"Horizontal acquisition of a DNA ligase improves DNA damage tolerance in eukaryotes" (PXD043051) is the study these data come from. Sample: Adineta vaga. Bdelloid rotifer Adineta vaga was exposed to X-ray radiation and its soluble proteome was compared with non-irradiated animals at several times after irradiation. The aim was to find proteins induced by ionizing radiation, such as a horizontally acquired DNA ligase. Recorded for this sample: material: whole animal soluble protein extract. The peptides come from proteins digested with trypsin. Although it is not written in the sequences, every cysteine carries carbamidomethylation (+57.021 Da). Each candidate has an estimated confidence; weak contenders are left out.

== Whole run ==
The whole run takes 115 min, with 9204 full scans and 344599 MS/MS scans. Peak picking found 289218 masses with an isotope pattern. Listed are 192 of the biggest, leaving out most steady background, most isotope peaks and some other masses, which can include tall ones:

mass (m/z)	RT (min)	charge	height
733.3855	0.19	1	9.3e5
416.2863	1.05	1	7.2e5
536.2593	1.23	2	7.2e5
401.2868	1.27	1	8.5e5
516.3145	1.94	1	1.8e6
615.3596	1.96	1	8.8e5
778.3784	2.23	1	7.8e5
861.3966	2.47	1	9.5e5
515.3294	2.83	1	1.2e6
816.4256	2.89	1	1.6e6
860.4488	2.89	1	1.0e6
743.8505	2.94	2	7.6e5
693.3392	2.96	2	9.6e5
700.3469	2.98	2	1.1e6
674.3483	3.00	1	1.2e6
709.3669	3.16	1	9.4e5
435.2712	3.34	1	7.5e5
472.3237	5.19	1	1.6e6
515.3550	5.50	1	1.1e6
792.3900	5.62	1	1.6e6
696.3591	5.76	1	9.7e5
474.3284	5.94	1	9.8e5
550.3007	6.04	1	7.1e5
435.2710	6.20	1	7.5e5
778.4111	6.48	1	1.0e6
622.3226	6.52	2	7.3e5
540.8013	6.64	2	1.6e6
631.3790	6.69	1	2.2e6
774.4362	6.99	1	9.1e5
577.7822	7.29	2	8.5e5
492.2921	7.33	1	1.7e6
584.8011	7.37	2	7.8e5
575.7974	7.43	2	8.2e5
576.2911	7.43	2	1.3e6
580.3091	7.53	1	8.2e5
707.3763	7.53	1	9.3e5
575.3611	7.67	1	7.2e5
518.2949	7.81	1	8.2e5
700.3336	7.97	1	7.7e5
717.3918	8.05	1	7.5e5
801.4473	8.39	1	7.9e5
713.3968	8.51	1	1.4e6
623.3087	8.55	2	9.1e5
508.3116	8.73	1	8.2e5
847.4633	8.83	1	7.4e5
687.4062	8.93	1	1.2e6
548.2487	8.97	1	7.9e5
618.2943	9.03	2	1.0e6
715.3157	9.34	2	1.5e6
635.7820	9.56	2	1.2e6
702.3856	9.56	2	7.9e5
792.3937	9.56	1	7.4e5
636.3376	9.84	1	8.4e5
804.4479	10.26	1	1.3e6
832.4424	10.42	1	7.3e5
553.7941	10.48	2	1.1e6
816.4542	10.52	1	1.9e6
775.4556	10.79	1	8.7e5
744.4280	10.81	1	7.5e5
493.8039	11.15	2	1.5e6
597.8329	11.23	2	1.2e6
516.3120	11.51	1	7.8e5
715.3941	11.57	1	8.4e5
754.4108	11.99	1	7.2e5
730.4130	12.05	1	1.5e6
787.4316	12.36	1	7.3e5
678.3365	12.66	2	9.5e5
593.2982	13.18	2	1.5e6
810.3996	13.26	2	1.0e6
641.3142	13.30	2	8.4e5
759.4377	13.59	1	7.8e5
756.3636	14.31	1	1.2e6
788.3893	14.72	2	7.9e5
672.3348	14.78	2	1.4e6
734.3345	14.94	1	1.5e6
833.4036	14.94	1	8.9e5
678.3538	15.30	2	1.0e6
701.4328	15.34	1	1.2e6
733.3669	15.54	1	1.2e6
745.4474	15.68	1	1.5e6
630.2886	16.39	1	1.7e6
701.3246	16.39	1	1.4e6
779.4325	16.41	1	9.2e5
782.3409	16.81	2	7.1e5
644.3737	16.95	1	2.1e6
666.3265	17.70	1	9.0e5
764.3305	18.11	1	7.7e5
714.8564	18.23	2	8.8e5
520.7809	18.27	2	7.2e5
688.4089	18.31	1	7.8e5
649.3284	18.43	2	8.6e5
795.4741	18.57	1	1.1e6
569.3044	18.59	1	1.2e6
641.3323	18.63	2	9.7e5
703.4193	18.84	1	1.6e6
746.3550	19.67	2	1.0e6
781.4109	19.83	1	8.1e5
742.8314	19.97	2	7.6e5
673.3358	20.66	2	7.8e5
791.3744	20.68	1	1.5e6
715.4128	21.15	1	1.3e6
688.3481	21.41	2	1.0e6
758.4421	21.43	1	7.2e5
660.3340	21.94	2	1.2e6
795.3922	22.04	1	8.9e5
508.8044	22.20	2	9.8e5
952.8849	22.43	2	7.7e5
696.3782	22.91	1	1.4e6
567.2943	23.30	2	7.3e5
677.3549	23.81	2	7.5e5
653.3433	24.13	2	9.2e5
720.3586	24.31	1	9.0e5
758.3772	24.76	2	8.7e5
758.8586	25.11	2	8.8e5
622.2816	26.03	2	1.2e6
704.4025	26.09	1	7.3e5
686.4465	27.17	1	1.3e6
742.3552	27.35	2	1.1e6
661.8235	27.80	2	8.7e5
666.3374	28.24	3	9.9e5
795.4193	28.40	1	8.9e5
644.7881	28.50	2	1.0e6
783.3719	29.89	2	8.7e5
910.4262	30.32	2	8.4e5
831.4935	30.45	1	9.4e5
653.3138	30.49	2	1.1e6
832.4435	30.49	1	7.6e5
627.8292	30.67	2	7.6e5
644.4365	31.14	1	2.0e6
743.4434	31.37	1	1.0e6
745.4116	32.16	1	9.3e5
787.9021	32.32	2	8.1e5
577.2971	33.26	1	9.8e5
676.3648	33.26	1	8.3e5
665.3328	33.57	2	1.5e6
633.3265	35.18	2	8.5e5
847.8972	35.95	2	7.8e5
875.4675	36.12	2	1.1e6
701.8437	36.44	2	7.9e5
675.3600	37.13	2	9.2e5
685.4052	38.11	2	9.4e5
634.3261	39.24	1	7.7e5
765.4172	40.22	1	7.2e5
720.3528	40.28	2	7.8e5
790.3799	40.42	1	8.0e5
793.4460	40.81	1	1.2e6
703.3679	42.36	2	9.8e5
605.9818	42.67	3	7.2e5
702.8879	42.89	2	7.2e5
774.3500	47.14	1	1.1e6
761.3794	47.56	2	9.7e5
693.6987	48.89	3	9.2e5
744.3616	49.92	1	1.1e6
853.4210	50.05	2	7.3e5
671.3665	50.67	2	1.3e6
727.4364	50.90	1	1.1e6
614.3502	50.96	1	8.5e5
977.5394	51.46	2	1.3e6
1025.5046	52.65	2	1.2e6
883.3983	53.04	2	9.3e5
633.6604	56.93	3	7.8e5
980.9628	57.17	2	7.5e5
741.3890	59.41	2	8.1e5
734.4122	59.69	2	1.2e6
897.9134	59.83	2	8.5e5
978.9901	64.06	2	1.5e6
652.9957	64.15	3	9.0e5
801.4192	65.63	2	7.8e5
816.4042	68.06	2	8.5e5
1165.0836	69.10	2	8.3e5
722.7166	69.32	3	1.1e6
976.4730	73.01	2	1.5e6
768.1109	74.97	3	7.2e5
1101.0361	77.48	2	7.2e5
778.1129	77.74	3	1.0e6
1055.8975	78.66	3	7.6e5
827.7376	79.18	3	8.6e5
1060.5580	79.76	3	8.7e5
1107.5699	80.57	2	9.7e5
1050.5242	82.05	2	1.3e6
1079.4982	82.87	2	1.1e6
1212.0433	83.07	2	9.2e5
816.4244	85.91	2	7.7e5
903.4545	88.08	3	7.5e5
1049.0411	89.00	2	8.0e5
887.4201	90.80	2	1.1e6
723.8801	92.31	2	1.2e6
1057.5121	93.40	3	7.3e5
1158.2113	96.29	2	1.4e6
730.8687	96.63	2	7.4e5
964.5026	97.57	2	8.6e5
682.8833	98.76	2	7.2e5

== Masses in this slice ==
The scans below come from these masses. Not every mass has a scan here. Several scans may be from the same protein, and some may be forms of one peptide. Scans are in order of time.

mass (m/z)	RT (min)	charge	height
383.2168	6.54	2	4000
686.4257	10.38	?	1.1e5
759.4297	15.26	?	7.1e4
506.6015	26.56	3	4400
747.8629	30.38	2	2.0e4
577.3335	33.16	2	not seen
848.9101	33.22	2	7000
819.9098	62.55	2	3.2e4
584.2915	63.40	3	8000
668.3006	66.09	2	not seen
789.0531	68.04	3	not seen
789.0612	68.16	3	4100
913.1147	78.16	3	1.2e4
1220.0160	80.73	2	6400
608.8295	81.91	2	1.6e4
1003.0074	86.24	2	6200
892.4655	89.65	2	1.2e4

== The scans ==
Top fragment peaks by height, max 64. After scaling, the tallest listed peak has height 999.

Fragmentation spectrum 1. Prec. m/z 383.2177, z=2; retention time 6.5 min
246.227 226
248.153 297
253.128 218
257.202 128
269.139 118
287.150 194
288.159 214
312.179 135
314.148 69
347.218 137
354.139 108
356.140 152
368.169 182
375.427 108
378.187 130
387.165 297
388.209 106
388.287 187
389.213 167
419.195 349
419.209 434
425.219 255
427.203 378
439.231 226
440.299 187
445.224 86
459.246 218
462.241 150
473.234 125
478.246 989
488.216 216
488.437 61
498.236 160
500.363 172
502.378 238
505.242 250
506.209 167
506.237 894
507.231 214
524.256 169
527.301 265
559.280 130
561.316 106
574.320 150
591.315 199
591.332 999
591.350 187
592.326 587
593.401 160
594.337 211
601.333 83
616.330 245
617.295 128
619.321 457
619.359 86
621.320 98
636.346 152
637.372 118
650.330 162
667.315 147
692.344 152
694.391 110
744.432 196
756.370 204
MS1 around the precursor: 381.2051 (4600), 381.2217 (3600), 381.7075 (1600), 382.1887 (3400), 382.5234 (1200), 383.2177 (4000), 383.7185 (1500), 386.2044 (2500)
Sequence: unidentified

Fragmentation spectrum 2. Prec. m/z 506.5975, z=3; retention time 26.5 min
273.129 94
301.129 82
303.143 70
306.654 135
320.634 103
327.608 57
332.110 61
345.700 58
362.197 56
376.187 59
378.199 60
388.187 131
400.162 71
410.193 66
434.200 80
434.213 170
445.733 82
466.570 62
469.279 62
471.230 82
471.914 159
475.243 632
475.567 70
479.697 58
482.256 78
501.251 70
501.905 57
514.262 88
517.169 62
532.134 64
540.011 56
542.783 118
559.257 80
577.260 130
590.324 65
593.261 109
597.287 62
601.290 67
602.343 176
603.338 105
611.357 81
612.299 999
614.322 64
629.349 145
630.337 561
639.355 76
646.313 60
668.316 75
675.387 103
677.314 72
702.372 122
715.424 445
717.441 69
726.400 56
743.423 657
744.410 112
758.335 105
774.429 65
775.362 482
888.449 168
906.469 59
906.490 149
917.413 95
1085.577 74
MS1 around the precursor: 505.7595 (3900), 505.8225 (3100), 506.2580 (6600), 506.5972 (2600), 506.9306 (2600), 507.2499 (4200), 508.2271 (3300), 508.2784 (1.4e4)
Sequence: NYRPVIYHNWR
P(correct): 99%
Other contenders: none found
Source protein: Phosphodiesterase (XAT740_LOCUS16033, A0A814KS18, Adineta ricciae)
Peaks accounted for:
612.30 → y4
743.42 → b6
475.24 → y3
630.34 → b5
775.36 → y5
715.42 → a6
602.34 → a5
434.21 → b3
888.45 → y6
906.49 → b7
306.65 → y4++
388.19 → y5++
702.37 → y10++
542.78 → y8++
758.34 → y5-NH3
301.13 → internal YH
362.20 → y8+++
726.40 → b6-NH3

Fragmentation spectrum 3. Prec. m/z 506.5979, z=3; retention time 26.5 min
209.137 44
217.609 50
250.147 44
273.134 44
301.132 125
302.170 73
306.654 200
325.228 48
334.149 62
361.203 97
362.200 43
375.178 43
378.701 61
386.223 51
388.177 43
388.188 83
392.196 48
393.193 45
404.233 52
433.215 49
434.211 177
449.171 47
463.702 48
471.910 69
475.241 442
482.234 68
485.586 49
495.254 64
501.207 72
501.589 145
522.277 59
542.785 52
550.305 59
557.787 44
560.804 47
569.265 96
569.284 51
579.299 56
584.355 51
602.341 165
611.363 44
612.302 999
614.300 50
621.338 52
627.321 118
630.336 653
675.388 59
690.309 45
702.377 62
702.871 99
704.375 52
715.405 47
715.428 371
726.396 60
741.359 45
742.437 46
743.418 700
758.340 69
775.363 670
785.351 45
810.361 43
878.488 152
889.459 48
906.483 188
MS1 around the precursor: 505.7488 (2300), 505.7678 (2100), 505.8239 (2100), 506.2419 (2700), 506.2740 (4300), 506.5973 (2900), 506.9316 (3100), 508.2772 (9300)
The same precursor as scan 2 and at about the same time. The peaks in common include that scan's b7, y3, y4, y4++, y5, y5++, y8++ and y10++.
Sequence: NYRPVIYHNWR
P(correct): 99%
Other contenders: none found
Source protein: Phosphodiesterase (XAT740_LOCUS16033, A0A814KS18, Adineta ricciae)
Peaks accounted for:
612.30 → y4
743.42 → b6
775.36 → y5
630.34 → b5
475.24 → y3
715.43 → a6
306.65 → y4++
906.48 → b7
434.21 → b3
602.34 → a5
878.49 → a7
301.13 → internal YH
361.20 → y2
388.19 → y5++
758.34 → y5-NH3
702.38 → y10++
726.40 → b6-NH3
522.28 → b8++
579.30 → b9++
542.79 → y8++
217.61 → b3++
889.46 → b7-NH3
273.13 → internal YH-CO

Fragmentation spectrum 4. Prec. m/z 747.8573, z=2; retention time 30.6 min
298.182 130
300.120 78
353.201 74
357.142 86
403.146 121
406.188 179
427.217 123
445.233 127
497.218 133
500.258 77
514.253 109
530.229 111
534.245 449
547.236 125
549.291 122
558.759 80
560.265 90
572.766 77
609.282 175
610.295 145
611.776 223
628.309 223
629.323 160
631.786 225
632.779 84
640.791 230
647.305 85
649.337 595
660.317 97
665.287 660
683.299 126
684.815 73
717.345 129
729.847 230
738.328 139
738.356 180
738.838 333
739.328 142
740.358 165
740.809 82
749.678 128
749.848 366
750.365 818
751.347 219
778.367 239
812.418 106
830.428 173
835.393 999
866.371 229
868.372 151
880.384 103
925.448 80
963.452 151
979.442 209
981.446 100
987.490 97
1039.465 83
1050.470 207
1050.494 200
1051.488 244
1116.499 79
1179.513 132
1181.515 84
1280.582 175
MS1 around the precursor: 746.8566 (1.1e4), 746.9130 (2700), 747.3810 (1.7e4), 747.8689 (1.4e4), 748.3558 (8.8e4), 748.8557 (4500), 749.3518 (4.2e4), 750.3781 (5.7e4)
Sequence: ITTESQGLMQCAR
P(correct): 99%
Other contenders: none found
Source protein: Phosphodiesterase (XAT740_LOCUS16033, A0A814KS18, Adineta ricciae)
Peaks accounted for:
835.39 → y7
665.29 → y5
534.25 → y4
738.84 → parent-H2O++
778.37 → y6
640.79 → y11++
631.79 → y11-H2O++
1050.47 → y9
406.19 → y3
1280.58 → y11
830.43 → b8
963.45 → y8
1179.51 → y10
298.18 → b3-H2O
717.35 → b7
445.23 → b4
427.22 → b4-H2O
514.25 → b5-H2O
812.42 → b8-H2O
660.32 → b6

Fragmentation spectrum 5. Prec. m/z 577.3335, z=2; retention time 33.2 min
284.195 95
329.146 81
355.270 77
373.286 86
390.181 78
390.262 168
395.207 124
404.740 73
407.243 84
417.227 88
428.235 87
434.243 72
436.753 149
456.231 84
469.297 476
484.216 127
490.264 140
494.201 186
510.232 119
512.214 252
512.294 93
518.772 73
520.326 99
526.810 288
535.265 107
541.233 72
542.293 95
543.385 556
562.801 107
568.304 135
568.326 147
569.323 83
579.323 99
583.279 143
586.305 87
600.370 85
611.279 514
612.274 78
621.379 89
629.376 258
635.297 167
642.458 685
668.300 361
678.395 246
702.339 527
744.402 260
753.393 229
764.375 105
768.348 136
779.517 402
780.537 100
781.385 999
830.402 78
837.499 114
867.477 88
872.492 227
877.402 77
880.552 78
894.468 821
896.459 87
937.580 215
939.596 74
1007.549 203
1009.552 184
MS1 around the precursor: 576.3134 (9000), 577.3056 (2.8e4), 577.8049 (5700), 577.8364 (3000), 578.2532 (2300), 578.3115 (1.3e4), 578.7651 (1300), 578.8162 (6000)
Sequence: TDGTHVGLLIK
P(correct): 99%
Other contenders: none found
Source protein: Uncharacterized protein (BJG266_LOCUS78, A0A813YWD7, Adineta steineri)
Peaks accounted for:
781.39 → b8
894.47 → b9
642.46 → y6
543.39 → y5
611.28 → b6
469.30 → y9++
779.52 → y7
668.30 → b7
526.81 → y10++
512.21 → b5
753.39 → a8
937.58 → y9
1007.55 → b10
494.20 → b5-H2O
390.26 → y7++
568.33 → parent-H2O++
484.22 → a5
395.21 → internal GTHV
284.20 → internal GLL
373.29 → y3
407.24 → internal HVGL
880.55 → y8
355.27 → y3-H2O

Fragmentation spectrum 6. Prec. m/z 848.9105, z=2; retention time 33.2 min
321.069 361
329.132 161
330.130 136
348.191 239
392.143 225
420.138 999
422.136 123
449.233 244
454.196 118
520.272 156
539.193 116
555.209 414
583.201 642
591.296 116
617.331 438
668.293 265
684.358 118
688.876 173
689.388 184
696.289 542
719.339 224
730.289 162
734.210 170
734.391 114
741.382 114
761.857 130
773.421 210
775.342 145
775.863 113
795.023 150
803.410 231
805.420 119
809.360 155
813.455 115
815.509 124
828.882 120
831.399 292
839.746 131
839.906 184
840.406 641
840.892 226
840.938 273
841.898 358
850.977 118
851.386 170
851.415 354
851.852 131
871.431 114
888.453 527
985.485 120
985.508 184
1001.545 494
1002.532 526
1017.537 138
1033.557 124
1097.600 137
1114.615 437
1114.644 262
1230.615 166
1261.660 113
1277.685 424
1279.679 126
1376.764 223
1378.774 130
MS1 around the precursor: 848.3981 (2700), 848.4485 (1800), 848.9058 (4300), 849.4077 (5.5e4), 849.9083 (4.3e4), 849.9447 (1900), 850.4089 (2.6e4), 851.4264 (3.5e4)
Sequence: CCVYILDRPATSNK
P(correct): 99%
Other contenders: none found
Source protein: Phosphodiesterase (XAT740_LOCUS16033, A0A814KS18, Adineta ricciae)
Peaks accounted for:
420.14 → b3
583.20 → b4
840.41 → parent-NH3++
696.29 → b5
888.45 → y8
1001.55 → y9
617.33 → y6
1114.62 → y10
1277.69 → y11
555.21 → a4
321.07 → b2
668.29 → a5
449.23 → y4
348.19 → y3
392.14 → a3
1376.76 → y12
773.42 → y7
839.91 → parent-H2O++
688.88 → y12++
520.27 → y5
809.36 → b6
1097.60 → y10-NH3
871.43 → y8-NH3
775.86 → b13++

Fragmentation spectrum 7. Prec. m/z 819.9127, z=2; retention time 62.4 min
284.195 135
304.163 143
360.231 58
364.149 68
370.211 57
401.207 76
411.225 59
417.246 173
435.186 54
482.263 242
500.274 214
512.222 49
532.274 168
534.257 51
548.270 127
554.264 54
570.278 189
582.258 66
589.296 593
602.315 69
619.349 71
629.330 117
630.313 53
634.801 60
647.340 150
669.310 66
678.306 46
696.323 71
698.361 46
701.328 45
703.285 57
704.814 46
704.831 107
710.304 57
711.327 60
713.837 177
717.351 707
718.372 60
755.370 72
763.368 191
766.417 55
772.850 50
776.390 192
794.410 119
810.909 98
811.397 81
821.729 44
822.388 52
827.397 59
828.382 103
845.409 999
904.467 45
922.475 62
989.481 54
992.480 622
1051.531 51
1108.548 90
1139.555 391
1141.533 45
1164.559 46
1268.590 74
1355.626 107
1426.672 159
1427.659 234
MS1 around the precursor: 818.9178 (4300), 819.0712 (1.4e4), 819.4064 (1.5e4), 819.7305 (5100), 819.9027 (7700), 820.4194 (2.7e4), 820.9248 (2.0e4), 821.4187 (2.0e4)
Sequence: LVASEFFQQGDIER
P(correct): 99%
Other contenders: none found
Source protein: Phosphodiesterase (XAT740_LOCUS16033, A0A814KS18, Adineta ricciae)
Peaks accounted for:
845.41 → y7
717.35 → y6
992.48 → y8
589.30 → y5
1139.56 → y9
482.26 → b5-H2O
500.27 → b5
776.39 → b7-H2O
763.37 → y13++
570.28 → y9++
713.84 → y12++
417.25 → y3
532.27 → y4
1426.67 → y12
647.34 → b6
304.16 → y2
284.20 → b3
794.41 → b7
629.33 → b6-H2O
704.83 → y12-H2O++
1355.63 → y11
828.38 → y7-NH3
810.91 → parent-H2O++
811.40 → parent-NH3++
1268.59 → y10
619.35 → a6
364.15 → internal SEF
669.31 → y11-H2O++
922.48 → b8
634.80 → y10++
827.40 → y7-H2O
766.42 → a7
435.19 → internal ASEF
678.31 → y11++
904.47 → b8-H2O

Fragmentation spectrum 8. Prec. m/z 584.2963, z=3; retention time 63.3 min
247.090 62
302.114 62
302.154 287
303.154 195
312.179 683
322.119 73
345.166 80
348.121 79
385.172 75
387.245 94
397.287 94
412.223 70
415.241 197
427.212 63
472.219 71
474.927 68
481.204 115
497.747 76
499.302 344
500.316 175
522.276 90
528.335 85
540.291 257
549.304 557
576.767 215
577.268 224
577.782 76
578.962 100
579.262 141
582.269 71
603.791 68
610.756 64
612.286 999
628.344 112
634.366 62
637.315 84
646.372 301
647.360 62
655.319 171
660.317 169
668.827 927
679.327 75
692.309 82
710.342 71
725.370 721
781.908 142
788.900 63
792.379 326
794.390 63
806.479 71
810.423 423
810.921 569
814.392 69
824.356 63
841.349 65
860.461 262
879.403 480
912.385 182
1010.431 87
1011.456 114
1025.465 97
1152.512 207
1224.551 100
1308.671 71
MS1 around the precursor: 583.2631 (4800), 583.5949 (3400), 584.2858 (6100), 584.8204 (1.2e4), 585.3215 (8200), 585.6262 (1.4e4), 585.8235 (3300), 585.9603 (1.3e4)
Sequence: MGLLIACLSHDLDHR
P(correct): 99%
Other contenders: none found
Source protein: Phosphodiesterase (XAT740_LOCUS16033, A0A814KS18, Adineta ricciae)
Peaks accounted for:
612.29 → y10++
668.83 → y11++
725.37 → y12++
312.18 → y2
810.92 → y14++ M+1
879.40 → y7
810.42 → y14++
792.38 → y6
302.15 → b3
540.29 → y4
577.27 → y9++ M+1
576.77 → y9++
415.24 → b4
655.32 → y5
660.32 → y11-NH3++
781.91 → y13++
481.20 → internal HDLD
387.25 → a4
522.28 → y4-H2O

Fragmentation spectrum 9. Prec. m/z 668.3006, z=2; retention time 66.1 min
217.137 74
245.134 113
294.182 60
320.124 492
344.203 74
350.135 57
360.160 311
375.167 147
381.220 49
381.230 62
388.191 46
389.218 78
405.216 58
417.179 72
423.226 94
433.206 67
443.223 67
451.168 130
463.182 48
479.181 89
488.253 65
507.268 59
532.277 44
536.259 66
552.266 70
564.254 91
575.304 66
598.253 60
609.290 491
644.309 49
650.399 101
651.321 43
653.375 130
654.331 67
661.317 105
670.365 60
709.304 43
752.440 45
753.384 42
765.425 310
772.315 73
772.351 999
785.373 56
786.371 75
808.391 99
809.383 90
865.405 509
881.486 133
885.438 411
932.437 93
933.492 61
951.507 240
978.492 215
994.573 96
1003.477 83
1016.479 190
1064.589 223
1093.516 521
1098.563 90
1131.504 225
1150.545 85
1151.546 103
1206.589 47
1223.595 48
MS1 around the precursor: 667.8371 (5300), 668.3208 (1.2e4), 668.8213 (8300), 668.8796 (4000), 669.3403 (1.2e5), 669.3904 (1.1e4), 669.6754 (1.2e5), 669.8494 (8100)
Sequence: GFDMIYGEEFK
P(correct): 99%
Other contenders: none found
Source protein: Phosphodiesterase (XAT740_LOCUS16033, A0A814KS18, Adineta ricciae)
Peaks accounted for:
772.35 → y6
320.12 → b3
609.29 → y5
885.44 → y7
360.16 → internal DMI
1131.50 → y9
1016.48 → y8
451.17 → b4
423.23 → y3
564.25 → b5
479.18 → internal YGEE
552.27 → y4
443.22 → y7++
536.26 → a5
294.18 → y2
405.22 → y3-H2O
350.14 → internal YGE
463.18 → internal GEEF
709.30 → b6-H2O

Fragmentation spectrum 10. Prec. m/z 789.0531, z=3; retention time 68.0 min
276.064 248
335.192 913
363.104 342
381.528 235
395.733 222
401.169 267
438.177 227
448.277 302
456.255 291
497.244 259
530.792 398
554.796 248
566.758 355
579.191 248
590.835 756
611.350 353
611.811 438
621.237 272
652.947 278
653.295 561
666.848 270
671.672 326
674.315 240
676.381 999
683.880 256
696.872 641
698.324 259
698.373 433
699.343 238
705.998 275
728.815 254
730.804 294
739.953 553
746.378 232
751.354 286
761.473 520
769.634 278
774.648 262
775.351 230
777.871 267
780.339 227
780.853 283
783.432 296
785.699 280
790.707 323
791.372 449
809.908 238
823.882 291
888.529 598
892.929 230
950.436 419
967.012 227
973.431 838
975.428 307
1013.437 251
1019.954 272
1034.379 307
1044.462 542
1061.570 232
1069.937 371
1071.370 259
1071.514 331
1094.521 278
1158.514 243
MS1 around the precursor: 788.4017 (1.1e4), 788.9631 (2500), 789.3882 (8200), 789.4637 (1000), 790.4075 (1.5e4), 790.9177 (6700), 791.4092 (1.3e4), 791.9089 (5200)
Sequence: TNHPILIVGDFNADCSYISTK
P(correct): 99%
Other contenders: none found
Source protein: Deoxyribonuclease (EDS130_LOCUS16124, A0A814IJS7, Adineta ricciae)
Peaks accounted for:
676.38 → b6
335.19 → y3
973.43 → y8
696.87 → b13++
888.53 → b8
653.30 → y11++
1044.46 → y9
698.37 → y6
950.44 → b17-H2O++
530.79 → b10++
611.35 → y5
671.67 → y18+++
448.28 → y4
730.80 → y13-NH3++
1158.51 → y10
892.93 → y16-H2O++
780.34 → y14-NH3++

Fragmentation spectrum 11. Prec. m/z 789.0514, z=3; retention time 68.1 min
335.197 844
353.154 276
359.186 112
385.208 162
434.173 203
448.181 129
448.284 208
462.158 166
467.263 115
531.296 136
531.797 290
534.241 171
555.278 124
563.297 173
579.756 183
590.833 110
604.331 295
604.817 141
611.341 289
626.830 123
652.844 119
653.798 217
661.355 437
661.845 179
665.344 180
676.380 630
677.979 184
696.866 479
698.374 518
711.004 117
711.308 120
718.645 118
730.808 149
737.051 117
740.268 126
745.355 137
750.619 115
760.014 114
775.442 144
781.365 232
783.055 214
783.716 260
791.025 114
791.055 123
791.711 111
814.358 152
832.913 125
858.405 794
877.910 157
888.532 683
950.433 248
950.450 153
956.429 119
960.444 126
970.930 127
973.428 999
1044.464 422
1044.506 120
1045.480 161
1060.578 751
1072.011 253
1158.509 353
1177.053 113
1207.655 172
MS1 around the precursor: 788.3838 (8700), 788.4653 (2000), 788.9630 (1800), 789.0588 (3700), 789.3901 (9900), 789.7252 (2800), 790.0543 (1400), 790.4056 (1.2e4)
Same precursor as scan 10 and at about the same time. The peaks in common include that scan's b13++, y3, y4, y5, y6, y8, y9 and y10.
Sequence: TNHPILIVGDFNADCSYISTK
P(correct): 99%
Other contenders: none found
Source protein: Deoxyribonuclease (EDS130_LOCUS16124, A0A814IJS7, Adineta ricciae)
Peaks accounted for:
973.43 → y8
335.20 → y3
858.41 → y7
1060.58 → b10
888.53 → b8
676.38 → b6
698.37 → y6
696.87 → b13++
661.36 → b12++
1044.46 → y9
1158.51 → y10
604.33 → b11++
611.34 → y5
353.15 → b3
950.43 → b17-H2O++
783.06 → parent-H2O+++
448.28 → y4
579.76 → y10++
563.30 → b5
1207.66 → b11
385.21 → internal IVGD
877.91 → b16++
730.81 → y13-NH3++
448.18 → internal DFNA
652.84 → b12-NH3++

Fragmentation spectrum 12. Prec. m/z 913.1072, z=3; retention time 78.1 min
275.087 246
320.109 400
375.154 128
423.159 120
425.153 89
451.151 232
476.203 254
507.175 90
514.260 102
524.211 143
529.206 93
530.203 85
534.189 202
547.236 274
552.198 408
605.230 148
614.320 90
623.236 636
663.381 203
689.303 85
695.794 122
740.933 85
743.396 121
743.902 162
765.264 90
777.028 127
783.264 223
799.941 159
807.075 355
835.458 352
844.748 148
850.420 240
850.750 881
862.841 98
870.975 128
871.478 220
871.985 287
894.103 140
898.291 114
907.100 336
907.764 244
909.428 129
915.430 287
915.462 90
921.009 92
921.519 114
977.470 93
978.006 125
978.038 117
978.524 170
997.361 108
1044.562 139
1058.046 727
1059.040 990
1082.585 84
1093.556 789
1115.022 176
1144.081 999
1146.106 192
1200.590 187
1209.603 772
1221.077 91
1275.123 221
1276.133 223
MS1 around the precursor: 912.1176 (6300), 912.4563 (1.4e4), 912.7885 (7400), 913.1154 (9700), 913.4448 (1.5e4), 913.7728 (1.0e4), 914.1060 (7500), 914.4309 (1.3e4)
Sequence: GMMMTACDVAAICKPWEIQQVVAK
P(correct): 99%
Other contenders: none found
Source protein: Phosphodiesterase (XAT740_LOCUS16033, A0A814KS18, Adineta ricciae)
Peaks accounted for:
1144.08 → y20++
1093.56 → y19++
1209.60 → y21++
1058.05 → y18++
623.24 → b6
552.20 → b5
320.11 → b3
835.46 → y14++
907.10 → parent-H2O+++
871.99 → y15++ M+2
850.42 → y22+++
451.15 → b4
783.26 → b7
1275.12 → y22++
871.48 → y15++ M+1
663.38 → y11++
534.19 → b5-H2O
1200.59 → y21-H2O++
743.90 → y12++ M+1
799.94 → y13++
605.23 → b6-H2O
894.10 → y23+++
870.98 → y15++
743.40 → y12++
898.29 → b8
997.36 → b9

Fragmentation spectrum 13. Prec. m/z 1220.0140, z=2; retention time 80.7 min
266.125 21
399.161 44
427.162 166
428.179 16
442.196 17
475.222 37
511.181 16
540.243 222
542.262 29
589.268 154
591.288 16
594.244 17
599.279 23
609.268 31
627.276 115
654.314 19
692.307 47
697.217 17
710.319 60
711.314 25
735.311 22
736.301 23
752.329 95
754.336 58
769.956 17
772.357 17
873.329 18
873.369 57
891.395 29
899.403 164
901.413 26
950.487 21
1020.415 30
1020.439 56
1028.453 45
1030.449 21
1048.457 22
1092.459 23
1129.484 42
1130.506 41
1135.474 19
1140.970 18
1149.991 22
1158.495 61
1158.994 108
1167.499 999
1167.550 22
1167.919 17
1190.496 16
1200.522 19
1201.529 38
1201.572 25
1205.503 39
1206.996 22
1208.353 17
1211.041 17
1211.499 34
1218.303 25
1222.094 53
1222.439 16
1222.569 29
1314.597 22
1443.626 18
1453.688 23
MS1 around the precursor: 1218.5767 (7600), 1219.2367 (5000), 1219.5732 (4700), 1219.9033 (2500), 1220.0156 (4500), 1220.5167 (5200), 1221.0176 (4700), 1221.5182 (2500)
Sequence: unassigned

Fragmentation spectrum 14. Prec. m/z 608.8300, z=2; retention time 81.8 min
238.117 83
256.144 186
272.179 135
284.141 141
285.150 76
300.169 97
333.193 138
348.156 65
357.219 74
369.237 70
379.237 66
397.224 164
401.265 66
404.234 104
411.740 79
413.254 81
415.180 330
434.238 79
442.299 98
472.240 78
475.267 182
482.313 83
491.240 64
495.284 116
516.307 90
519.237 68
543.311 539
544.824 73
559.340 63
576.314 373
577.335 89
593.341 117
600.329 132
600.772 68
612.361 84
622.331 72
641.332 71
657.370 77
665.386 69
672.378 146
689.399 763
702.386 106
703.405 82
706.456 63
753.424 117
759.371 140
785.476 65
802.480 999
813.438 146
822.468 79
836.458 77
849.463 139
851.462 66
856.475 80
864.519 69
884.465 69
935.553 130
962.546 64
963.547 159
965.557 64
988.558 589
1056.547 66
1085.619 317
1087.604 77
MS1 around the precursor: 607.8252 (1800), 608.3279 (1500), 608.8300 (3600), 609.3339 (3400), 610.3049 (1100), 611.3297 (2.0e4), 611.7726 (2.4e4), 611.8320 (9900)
Sequence: MPWLLTAAWK
P(correct): 99%
Other contenders: none found
Source protein: CRAL-TRIO domain-containing protein (EDS130_LOCUS9096, A0A814V1H4, Adineta ricciae)
Peaks accounted for:
802.48 → y7
689.40 → y6
988.56 → y8
543.31 → y9++
576.31 → y5
415.18 → b3
1085.62 → y9
256.14 → internal PW-CO
475.27 → y4
397.22 → internal PWL
672.38 → y6-NH3
813.44 → b7
284.14 → internal PW
333.19 → y2
600.33 → parent-NH3++
404.23 → y3
300.17 → internal WL
413.25 → internal WLL
856.48 → a8
884.47 → b8

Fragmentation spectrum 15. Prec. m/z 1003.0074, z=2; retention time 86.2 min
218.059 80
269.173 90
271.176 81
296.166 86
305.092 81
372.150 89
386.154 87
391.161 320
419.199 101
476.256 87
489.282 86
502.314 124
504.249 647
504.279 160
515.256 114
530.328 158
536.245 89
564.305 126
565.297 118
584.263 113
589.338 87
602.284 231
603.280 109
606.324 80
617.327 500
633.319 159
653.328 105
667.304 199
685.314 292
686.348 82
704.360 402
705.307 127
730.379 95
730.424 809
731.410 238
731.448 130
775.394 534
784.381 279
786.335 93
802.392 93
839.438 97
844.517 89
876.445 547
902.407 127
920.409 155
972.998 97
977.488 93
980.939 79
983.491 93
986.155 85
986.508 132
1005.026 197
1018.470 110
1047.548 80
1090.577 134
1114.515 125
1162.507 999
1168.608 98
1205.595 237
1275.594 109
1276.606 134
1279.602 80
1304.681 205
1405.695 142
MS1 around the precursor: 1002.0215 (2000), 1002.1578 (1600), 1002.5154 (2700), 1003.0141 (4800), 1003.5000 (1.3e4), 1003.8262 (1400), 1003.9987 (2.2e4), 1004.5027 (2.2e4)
Sequence: DFQLLILPYPGCEHFR
P(correct): 90%
Other contenders: none found
Source protein: Myotubularin phosphatase domain-containing protein (EDS130_LOCUS5627, A0A813TS26, Adineta ricciae)
Peaks accounted for:
1162.51 → y9
730.42 → b6
504.25 → b4
617.33 → b5
391.16 → b3
1276.61 → y10 M+1
902.41 → y7
1275.59 → y10
589.34 → a5

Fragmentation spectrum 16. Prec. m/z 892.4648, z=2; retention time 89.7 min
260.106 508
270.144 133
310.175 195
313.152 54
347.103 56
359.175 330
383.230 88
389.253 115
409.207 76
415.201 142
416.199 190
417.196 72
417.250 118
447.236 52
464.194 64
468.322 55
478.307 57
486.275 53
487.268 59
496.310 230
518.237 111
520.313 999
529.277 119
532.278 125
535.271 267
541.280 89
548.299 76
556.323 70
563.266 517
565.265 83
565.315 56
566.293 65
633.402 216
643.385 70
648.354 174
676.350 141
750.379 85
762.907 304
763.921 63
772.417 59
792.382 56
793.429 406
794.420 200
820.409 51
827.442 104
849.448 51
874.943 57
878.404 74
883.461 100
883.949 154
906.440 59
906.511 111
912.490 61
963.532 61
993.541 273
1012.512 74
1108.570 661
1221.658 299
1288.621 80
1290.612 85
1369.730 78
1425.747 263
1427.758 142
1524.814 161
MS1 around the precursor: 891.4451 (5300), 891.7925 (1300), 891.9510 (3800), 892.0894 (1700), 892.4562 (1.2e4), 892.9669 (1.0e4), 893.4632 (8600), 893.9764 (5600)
Sequence: MQVGFIDSICLPLYK
P(correct): 99%
Other contenders: none found
Source protein: Phosphodiesterase (XAT740_LOCUS16033, A0A814KS18, Adineta ricciae)
Peaks accounted for:
520.31 → y4
1108.57 → y9
563.27 → b5
260.11 → b2
793.43 → y6
359.18 → b3
762.91 → y13++
1221.66 → y10
993.54 → y8
535.27 → a5
1425.75 → y12
633.40 → y5
310.18 → y2
416.20 → b4
648.35 → a6
1524.81 → y13
883.95 → parent-NH3++
676.35 → b6
417.25 → internal VGFI
906.51 → y7
883.46 → parent-H2O++
878.40 → b8

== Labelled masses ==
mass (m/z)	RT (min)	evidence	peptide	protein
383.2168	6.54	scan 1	not assigned	-
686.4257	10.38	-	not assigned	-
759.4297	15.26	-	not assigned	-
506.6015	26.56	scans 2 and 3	NYRPVIYHNWR	Phosphodiesterase (A0A814KS18)
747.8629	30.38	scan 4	ITTESQGLMQCAR	Phosphodiesterase (A0A814KS18)
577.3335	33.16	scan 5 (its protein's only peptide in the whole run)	TDGTHVGLLIK	Uncharacterized protein (A0A813YWD7) (rests on one peptide)
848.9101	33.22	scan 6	CCVYILDRPATSNK	Phosphodiesterase (A0A814KS18)
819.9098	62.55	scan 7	LVASEFFQQGDIER	Phosphodiesterase (A0A814KS18)
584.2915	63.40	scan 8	MGLLIACLSHDLDHR	Phosphodiesterase (A0A814KS18)
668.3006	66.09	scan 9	GFDMIYGEEFK	Phosphodiesterase (A0A814KS18)
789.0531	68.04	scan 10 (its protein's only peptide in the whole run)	TNHPILIVGDFNADCSYISTK	Deoxyribonuclease (A0A814IJS7) (rests on one peptide)
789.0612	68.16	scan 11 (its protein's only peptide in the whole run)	TNHPILIVGDFNADCSYISTK	Deoxyribonuclease (A0A814IJS7) (rests on one peptide)
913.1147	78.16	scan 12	GMMMTACDVAAICKPWEIQQVVAK	Phosphodiesterase (A0A814KS18)
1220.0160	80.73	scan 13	not assigned	-
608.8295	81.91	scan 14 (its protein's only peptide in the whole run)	MPWLLTAAWK	CRAL-TRIO domain-containing protein (A0A814V1H4) (rests on one peptide)
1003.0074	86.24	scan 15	DFQLLILPYPGCEHFR	Myotubularin phosphatase domain-containing protein (A0A813TS26)
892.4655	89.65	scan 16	MQVGFIDSICLPLYK	Phosphodiesterase (A0A814KS18)

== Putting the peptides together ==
- Scans 2, 3, 4, 6, 7, 8, 9, 12 and 16: 8 peptides of Phosphodiesterase (XAT740_LOCUS16033, A0A814KS18, Adineta ricciae). These scans cover residues 85-111, 120-130, 329-339, 367-381, 480-517 and 539-553 of its 770 residues.